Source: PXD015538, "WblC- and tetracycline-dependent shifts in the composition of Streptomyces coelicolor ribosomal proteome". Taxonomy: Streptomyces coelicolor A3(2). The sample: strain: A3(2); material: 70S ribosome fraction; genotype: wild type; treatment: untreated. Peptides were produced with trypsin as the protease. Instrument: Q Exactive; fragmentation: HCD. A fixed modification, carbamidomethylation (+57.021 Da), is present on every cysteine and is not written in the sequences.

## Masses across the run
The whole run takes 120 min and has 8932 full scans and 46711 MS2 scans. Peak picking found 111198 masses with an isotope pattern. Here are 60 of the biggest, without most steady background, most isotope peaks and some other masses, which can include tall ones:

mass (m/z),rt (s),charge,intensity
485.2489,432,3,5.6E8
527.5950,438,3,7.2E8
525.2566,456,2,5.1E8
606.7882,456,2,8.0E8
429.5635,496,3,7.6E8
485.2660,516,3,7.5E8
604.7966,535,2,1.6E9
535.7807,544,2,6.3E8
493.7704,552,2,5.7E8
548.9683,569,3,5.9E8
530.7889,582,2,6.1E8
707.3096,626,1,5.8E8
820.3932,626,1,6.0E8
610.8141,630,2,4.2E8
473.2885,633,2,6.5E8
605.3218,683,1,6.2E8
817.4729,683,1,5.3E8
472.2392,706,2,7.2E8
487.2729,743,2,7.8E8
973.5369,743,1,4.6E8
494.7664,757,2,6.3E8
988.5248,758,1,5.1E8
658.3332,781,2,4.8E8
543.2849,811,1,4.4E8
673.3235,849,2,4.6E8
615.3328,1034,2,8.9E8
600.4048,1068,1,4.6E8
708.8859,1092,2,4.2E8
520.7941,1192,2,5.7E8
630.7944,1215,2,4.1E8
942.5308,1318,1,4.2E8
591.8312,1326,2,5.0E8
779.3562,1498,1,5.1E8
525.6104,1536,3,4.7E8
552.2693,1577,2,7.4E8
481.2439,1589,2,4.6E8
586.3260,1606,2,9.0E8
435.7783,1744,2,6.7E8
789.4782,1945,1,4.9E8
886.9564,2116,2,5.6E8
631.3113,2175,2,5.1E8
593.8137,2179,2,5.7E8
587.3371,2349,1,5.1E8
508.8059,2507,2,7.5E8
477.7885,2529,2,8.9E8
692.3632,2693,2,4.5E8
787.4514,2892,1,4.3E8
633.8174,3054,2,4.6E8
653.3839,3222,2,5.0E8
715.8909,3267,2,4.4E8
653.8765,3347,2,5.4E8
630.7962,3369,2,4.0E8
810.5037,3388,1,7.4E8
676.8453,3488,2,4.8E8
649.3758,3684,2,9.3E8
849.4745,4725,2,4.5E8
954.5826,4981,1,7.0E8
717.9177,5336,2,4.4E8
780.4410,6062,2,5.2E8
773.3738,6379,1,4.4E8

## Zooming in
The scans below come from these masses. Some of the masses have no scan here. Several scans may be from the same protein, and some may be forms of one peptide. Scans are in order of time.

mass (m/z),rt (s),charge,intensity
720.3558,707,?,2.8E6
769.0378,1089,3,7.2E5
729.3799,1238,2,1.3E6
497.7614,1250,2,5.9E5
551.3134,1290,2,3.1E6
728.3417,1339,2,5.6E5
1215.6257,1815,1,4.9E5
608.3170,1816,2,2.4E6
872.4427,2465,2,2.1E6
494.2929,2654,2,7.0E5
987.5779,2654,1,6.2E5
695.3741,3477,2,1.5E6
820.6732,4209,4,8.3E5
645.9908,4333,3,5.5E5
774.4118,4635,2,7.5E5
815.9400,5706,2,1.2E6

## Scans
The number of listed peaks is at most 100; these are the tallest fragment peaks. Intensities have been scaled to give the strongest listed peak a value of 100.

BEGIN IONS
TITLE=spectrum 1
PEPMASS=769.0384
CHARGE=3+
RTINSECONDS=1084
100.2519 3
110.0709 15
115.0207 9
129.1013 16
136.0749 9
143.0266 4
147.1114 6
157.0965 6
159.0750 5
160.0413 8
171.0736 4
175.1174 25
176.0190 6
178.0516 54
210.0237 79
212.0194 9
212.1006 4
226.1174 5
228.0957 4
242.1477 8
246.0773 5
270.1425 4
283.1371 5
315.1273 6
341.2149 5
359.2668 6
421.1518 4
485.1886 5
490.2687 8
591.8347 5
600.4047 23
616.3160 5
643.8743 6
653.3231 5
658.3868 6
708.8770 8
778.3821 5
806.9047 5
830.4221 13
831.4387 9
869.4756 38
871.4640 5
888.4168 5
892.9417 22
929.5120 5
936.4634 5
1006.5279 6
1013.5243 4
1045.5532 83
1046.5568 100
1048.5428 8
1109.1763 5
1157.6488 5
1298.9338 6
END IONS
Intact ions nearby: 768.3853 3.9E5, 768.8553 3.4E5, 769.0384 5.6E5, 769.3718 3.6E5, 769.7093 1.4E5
Assignments: 110.0709 H immonium, 159.0750 b2, 175.1174 y1, 228.0957 b3-18, 315.1273 b4-18, 658.3868 y6, 806.9047 y15-18^2+, 869.4756 y8, 892.9417 y17^2+, 936.4634 y18^2+, 1006.5279 y9
Sequences that fit:
* TGSSTSPGQSPSPQHPNPTSVVR, 0.90
Protein: Hydrolase (SCO3566, Q9X931)

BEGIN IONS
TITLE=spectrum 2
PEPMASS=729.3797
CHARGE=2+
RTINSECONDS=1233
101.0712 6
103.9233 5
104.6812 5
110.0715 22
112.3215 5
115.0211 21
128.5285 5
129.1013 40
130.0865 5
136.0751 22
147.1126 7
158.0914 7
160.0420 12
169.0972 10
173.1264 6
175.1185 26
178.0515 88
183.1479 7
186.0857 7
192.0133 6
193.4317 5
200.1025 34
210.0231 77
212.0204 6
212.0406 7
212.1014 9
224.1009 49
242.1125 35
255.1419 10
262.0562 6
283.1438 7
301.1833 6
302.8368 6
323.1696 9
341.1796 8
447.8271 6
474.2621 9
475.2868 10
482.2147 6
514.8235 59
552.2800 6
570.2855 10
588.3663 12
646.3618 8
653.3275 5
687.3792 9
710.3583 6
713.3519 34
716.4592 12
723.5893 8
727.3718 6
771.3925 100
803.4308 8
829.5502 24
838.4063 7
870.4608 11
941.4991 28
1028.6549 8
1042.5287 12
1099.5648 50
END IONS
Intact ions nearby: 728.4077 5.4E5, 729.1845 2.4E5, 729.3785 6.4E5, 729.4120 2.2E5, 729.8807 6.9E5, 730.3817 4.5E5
Assignments: 158.0914 y1-17, 175.1185 y1, 242.1125 b3-18, 255.1419 y2-17, 341.1796 b4-18, 474.2621 y4, 570.2855 b7-18, 771.3925 y7, 870.4608 y8, 941.4991 y9, 1099.5648 y11
Sequences that fit:
* GTTVGTAVPAETTPR, 0.90
Protein: Sugar ABC transporter ATP-binding protein (SCO4886, Q9AK40)

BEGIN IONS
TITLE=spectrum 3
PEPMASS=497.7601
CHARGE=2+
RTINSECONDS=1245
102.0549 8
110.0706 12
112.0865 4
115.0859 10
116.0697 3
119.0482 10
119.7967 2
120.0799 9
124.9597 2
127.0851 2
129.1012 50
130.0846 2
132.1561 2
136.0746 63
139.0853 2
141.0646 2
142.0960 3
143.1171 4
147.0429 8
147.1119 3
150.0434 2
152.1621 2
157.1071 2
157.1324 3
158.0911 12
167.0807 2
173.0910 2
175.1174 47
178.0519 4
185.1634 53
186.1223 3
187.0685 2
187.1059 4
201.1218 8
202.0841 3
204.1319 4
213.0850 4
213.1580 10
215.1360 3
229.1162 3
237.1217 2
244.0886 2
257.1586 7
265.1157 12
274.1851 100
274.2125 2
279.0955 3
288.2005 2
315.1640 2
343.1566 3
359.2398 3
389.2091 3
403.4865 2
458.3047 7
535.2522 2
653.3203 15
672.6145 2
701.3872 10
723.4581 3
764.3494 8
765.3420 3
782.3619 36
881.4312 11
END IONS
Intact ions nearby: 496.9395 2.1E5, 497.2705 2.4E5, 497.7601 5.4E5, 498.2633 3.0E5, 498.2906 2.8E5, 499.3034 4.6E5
Assignments: 102.0549 E immonium, 112.0865 R-17 immonium, 136.0746 Y immonium, 157.1071 y1-18, 158.0911 y1-17, 175.1174 y1, 185.1634 a2, 201.1218 int(VE-28), 213.1580 b2, 229.1162 int(VE), 237.1217 int(TY-28), 257.1586 y2-17, 265.1157 int(TY), 274.1851 y2, 279.0955 int(YD), 389.2091 y3, 535.2522 y4-17, 653.3203 y5, 764.3494 y6-18, 765.3420 y6-17, 782.3619 y6, 881.4312 y7
Sequences that fit:
* IVETYDVR, 0.99
Protein: Sugar ABC transporter ATP-binding protein (SCO4886, Q9AK40)

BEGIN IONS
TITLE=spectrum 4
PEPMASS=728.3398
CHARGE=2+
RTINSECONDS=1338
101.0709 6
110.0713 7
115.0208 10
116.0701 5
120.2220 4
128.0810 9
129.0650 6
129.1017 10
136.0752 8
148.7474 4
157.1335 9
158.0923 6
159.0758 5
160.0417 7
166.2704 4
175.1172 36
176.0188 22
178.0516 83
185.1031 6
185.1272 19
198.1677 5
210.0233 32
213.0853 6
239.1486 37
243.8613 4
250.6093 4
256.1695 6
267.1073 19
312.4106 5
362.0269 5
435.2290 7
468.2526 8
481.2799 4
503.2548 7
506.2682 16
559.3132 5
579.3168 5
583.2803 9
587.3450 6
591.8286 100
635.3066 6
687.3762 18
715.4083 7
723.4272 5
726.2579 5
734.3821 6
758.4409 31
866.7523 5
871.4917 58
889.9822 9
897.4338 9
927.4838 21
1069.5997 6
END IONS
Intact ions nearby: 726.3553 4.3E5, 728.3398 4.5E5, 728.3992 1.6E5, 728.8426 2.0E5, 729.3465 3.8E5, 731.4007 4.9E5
Assignments: 101.0709 Q immonium, 136.0752 Y immonium, 158.0923 y1-17, 159.0758 b2, 175.1172 y1, 435.2290 y3, 506.2682 y4, 635.3066 y5, 734.3821 y6, 897.4338 y7
Sequences that fit:
* SAAGSGQYVEAPYR, 0.90
Protein: Hydrolase (SCO3566, Q9X931)

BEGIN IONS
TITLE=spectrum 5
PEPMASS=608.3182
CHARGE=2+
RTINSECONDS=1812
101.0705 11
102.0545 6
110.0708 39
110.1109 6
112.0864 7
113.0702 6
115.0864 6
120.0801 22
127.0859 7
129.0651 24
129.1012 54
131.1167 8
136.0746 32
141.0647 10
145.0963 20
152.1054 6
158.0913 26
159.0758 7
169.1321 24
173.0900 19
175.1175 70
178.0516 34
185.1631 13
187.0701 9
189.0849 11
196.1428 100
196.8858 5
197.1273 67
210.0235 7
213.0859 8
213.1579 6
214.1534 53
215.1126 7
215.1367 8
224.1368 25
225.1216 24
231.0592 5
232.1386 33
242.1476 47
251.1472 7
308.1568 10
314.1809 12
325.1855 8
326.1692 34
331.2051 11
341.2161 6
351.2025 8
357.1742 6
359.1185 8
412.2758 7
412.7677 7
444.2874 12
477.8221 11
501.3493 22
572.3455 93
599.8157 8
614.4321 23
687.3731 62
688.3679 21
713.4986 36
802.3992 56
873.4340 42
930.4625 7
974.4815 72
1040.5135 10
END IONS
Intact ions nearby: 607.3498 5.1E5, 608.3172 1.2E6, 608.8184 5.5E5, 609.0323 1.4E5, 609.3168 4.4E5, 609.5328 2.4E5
Assignments: 101.0705 a1, 112.0864 R-17 immonium, 129.0651 int(GA), 145.0963 int(TA-28), 158.0913 y1-17, 159.0758 int(AD-28), 173.0900 int(TA), 175.1175 y1, 185.1631 int(LV-28), 187.0701 int(AD), 197.1273 int(LT-18), 213.1579 int(LV), 214.1534 a2, 215.1126 y2-17, 215.1367 int(LT), 224.1368 b2-18, 225.1216 b2-17, 231.0592 int(DD), 232.1386 y2, 242.1476 b2, 314.1809 y3-17, 325.1855 b3-18, 326.1692 b3-17, 331.2051 y3, 341.2161 int(GALV), 357.1742 int(DGAL), 359.1185 int(ADDG), 444.2874 y4, 572.3455 y6, 687.3731 y7, 802.3992 y8, 873.4340 y9, 974.4815 y10
Sequences that fit:
* QLTADDGALVGR, 0.99
Protein: Hydrolase (SCO3566, Q9X931)

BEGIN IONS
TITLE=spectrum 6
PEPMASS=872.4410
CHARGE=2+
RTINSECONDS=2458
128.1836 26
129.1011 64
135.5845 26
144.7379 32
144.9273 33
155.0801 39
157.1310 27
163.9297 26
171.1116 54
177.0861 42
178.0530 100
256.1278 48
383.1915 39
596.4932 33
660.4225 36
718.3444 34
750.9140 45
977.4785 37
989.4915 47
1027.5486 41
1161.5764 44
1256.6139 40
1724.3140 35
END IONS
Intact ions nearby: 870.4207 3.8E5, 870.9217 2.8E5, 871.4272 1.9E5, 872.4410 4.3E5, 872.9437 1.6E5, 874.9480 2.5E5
Assignments: 129.1011 y1-18, 171.1116 a2, 256.1278 b3, 383.1915 int(PGID), 718.3444 y7, 989.4915 y10, 1161.5764 y12
Sequences that fit:
* TPGIDVTAASLSGGNQQK, 0.60
Protein: Sugar ABC transporter ATP-binding protein (SCO4886, Q9AK40), if the peptide is right

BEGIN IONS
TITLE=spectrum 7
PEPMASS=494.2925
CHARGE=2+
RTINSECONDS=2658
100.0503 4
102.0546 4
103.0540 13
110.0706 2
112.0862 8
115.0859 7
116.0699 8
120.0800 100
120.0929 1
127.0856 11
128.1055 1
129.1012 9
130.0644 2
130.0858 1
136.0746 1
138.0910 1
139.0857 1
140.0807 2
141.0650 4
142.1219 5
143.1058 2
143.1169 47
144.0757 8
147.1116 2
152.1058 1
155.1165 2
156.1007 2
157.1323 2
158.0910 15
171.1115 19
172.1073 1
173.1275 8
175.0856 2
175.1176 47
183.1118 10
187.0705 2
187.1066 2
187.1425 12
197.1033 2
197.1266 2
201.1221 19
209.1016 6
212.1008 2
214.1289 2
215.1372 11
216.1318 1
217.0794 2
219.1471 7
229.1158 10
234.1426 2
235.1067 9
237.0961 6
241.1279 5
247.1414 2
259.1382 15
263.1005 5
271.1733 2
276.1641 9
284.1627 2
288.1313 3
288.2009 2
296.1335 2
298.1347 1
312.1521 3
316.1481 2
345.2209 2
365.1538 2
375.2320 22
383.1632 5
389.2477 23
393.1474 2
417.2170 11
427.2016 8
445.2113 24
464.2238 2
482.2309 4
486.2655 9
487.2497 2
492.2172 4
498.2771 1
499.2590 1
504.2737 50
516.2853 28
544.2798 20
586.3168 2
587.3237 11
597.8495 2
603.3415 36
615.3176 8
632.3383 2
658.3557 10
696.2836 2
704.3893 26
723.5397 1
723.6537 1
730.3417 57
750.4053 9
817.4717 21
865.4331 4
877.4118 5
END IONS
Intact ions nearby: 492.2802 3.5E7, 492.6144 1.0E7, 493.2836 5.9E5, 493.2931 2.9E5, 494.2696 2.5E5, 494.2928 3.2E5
Assignments: 112.0862 R-17 immonium, 143.1169 a2, 158.0910 y1-17, 171.1115 b2, 175.1176 y1, 271.1733 y2-17, 288.2009 y2, 298.1347 int(TVD-18), 316.1481 int(TVD), 389.2477 y3, 486.2655 y4-18, 487.2497 y4-17, 504.2737 y4, 586.3168 y5-17, 603.3415 y5, 704.3893 y6, 817.4717 y7
Sequences that fit:
* AVLTVDTLR, 0.99
Protein: Sugar ABC transporter ATP-binding protein (SCO4886, Q9AK40)

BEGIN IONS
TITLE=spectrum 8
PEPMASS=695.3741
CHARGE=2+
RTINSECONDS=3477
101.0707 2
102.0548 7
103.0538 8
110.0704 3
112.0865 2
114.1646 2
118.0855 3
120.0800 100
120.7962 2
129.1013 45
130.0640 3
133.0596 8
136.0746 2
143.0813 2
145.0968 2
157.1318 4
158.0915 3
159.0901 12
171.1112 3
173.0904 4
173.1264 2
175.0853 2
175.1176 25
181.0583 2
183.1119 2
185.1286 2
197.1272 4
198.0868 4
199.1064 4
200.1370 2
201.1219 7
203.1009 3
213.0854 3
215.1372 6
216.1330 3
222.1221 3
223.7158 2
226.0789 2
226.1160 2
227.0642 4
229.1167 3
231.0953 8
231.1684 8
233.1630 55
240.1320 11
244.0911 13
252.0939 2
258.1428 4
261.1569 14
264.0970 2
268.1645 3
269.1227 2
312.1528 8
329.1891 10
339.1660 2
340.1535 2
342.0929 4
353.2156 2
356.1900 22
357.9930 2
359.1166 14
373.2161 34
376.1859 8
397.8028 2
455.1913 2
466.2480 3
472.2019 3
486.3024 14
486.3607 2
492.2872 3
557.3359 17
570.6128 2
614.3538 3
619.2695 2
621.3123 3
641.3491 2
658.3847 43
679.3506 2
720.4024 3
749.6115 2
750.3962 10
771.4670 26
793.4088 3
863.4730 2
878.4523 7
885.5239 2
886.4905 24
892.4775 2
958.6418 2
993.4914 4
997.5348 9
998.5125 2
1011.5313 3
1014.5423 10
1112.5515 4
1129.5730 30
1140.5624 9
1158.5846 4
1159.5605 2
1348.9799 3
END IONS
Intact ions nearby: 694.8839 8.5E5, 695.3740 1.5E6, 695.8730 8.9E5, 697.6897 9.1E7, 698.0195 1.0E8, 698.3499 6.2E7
Assignments: 101.0707 Q immonium, 112.0865 R-17 immonium, 120.0800 F immonium, 145.0968 int(TA-28), 157.1318 int(AL-28), 158.0915 y1-17, 171.1112 int(PT-28), 173.0904 int(TA), 175.1176 y1, 185.1286 int(AL), 197.1272 int(IT-18), 199.1064 int(PT), 201.1219 int(LD-28), 215.1372 int(IT), 229.1167 int(LD), 233.1630 a2, 244.0911 int(DQ), 261.1569 b2, 356.1900 y3-17, 359.1166 int(DQD), 373.2161 y3, 376.1859 b3, 472.2019 int(LDQD), 486.3024 y4, 557.3359 y5, 619.2695 b5, 641.3491 y6-17, 658.3847 y6, 771.4670 y7, 886.4905 y8, 997.5348 y9-17, 1014.5423 y9, 1112.5515 y10-17, 1129.5730 y10
Sequences that fit:
* FLDQDITALPTR, 0.90
Protein: Sugar ABC transporter ATP-binding protein (SCO4886, Q9AK40)

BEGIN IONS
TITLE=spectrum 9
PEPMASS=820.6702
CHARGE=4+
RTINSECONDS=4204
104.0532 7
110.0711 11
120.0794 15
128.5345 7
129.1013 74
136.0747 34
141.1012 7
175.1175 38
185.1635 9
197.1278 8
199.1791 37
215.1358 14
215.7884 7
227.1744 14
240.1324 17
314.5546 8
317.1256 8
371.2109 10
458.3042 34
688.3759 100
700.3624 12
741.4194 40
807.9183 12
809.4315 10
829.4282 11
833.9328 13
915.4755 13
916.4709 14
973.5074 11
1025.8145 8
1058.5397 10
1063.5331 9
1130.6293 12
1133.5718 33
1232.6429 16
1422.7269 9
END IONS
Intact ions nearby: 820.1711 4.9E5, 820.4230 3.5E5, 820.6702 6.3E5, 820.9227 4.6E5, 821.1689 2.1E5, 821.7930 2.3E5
Assignments: 104.0532 M immonium, 120.0794 F immonium, 136.0747 Y immonium, 175.1175 y1, 199.1791 a2, 227.1744 b2, 317.1256 int(GMQ), 371.2109 y7^2+, 458.3042 y4, 741.4194 y7, 915.4755 y9, 916.4709 y18^2+, 1133.5718 y11, 1232.6429 y12
Sequences that fit:
* ILYGMQKPDEGTIAVDGEKVAFSSPADAIVR picked at isotope +2, 0.55
Protein: Sugar ABC transporter ATP-binding protein (SCO4886, Q9AK40), if the peptide is right

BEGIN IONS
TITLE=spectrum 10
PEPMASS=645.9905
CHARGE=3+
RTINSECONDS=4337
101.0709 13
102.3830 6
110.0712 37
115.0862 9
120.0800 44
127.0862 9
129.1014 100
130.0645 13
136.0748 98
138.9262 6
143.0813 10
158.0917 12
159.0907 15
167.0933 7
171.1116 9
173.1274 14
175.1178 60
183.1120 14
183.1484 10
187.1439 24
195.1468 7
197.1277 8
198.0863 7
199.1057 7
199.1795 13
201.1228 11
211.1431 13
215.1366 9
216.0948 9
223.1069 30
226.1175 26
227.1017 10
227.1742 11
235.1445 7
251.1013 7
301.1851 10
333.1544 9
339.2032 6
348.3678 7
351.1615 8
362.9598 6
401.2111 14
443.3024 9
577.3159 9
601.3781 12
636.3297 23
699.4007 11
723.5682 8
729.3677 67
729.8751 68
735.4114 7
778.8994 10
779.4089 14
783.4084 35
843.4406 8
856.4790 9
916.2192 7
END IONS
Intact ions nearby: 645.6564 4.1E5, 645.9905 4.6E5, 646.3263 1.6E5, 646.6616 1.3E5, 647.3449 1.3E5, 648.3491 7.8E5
Assignments: 101.0709 a2, 120.0800 F immonium, 136.0748 Y immonium, 158.0917 y1-17, 159.0907 W immonium, 175.1178 y1, 198.0863 b3-18, 216.0948 b3, 333.1544 int(GFQ), 401.2111 y3, 636.3297 y10^2+, 729.3677 y11^2+, 729.8751 y11^2+ isotope, 778.8994 y12^2+, 783.4084 y6
Sequences that fit:
* AGSYVWGFQRPWVPER picked at isotope +1, 0.90
Protein: Hydrolase (SCO3566, Q9X931)

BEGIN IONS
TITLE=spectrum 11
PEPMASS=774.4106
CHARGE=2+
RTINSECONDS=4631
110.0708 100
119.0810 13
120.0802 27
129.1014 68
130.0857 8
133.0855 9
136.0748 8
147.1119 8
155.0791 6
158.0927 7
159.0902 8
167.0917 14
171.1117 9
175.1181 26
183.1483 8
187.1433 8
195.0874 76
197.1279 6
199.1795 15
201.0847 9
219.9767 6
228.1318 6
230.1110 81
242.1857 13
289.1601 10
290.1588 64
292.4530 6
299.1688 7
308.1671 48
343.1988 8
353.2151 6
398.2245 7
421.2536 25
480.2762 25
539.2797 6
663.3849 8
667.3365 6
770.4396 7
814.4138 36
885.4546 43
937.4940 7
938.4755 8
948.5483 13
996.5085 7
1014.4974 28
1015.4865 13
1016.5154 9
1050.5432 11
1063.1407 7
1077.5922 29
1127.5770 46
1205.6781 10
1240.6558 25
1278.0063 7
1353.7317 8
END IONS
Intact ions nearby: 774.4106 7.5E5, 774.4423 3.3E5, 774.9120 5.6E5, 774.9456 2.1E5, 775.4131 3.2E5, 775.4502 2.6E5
Assignments: 110.0708 H immonium, 158.0927 y1-17, 159.0902 W immonium, 167.0917 a2, 171.1117 int(GL), 175.1181 y1, 195.0874 b2, 201.0847 int(EA), 289.1601 y2, 290.1588 b3-18, 308.1671 b3, 421.2536 b4, 663.3849 b6, 814.4138 y6, 885.4546 y7, 1014.4974 y8, 1127.5770 y9, 1240.6558 y10, 1353.7317 y11
Sequences that fit:
* HGLLLEAPLWENR, 0.90
Protein: Sugar ABC transporter ATP-binding protein (SCO4886, Q9AK40)
Probably co-isolated: TQIKEAVQAVFSVK, charge 2, m/z 774.44; its peaks: 147.1119 y1, 230.1110 b2, 480.2762 y4, 770.4396 b7, 948.5483 y9, 1077.5922 y10, 1205.6781 y11

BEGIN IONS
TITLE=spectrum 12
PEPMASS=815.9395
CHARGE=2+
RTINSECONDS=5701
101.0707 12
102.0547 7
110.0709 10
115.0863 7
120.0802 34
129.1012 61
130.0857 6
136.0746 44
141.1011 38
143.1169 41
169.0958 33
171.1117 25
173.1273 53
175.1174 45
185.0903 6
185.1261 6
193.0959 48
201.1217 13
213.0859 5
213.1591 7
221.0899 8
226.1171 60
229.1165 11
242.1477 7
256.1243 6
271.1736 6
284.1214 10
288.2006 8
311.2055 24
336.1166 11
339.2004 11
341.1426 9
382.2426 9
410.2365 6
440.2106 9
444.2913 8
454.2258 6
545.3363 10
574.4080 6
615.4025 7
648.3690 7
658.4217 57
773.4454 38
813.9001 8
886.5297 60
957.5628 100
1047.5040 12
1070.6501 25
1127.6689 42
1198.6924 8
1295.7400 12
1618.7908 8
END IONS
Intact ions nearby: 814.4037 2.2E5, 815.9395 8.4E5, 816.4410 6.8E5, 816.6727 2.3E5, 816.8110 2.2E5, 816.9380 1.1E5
Assignments: 136.0746 Y immonium, 141.1011 int(PA-28), 143.1169 int(GL-28), 169.0958 int(PA), 171.1117 int(GL), 175.1174 y1, 185.0903 int(DP-28), 185.1261 int(LA), 193.0959 a2, 201.1217 int(LD-28), 213.0859 int(DP), 213.1591 int(VI), 221.0899 b2, 226.1171 int(PAG), 229.1165 int(LD), 242.1477 int(AGL), 271.1736 y2-17, 284.1214 int(DPA), 288.2006 y2, 336.1166 b3, 339.2004 int(PAGL), 341.1426 int(DPAG), 410.2365 int(PAGLA), 444.2913 y4, 545.3363 y5, 658.4217 y6, 773.4454 y7, 886.5297 y8, 957.5628 y9, 1070.6501 y10, 1127.6689 y11
Sequences that fit:
* GYDPAGLALDITGVIR, 0.99
Protein: Hydrolase (SCO3566, Q9X931)

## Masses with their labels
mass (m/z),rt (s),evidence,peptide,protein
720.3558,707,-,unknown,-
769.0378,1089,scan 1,TGSSTSPGQSPSPQHPNPTSVVR,Hydrolase (Q9X931)
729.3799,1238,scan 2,GTTVGTAVPAETTPR,Sugar ABC transporter ATP-binding protein (Q9AK40)
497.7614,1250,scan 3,IVETYDVR,Sugar ABC transporter ATP-binding protein (Q9AK40)
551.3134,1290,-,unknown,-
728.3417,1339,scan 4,SAAGSGQYVEAPYR,Hydrolase (Q9X931)
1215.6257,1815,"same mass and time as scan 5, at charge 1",QLTADDGALVGR,Hydrolase (Q9X931)
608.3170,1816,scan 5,QLTADDGALVGR,Hydrolase (Q9X931)
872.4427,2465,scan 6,TPGIDVTAASLSGGNQQK (uncertain),"Sugar ABC transporter ATP-binding protein (Q9AK40), if the peptide is right"
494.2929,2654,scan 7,AVLTVDTLR,Sugar ABC transporter ATP-binding protein (Q9AK40)
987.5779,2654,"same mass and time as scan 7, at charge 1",AVLTVDTLR,Sugar ABC transporter ATP-binding protein (Q9AK40)
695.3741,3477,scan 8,FLDQDITALPTR,Sugar ABC transporter ATP-binding protein (Q9AK40)
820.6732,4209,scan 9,ILYGMQKPDEGTIAVDGEKVAFSSPADAIVR picked at isotope +2 (uncertain),"Sugar ABC transporter ATP-binding protein (Q9AK40), if the peptide is right"
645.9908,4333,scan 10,AGSYVWGFQRPWVPER picked at isotope +1,Hydrolase (Q9X931)
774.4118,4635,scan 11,HGLLLEAPLWENR,Sugar ABC transporter ATP-binding protein (Q9AK40)
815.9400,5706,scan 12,GYDPAGLALDITGVIR,Hydrolase (Q9X931)

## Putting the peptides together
- Scans 1, 4, 5, 10 and 12: 5 peptides of Hydrolase (SCO3566, Q9X931). These scans cover residues 2-24, 100-115, 172-199 and 277-290 of its 324 residues.
- Scans 2, 3, 7, 8 and 11: 5 peptides of Sugar ABC transporter ATP-binding protein (SCO4886, Q9AK40). These scans cover residues 212-226, 251-259, 312-323, 340-352 and 380-387 of its 537 residues. Scans 6 and 9 may belong here too.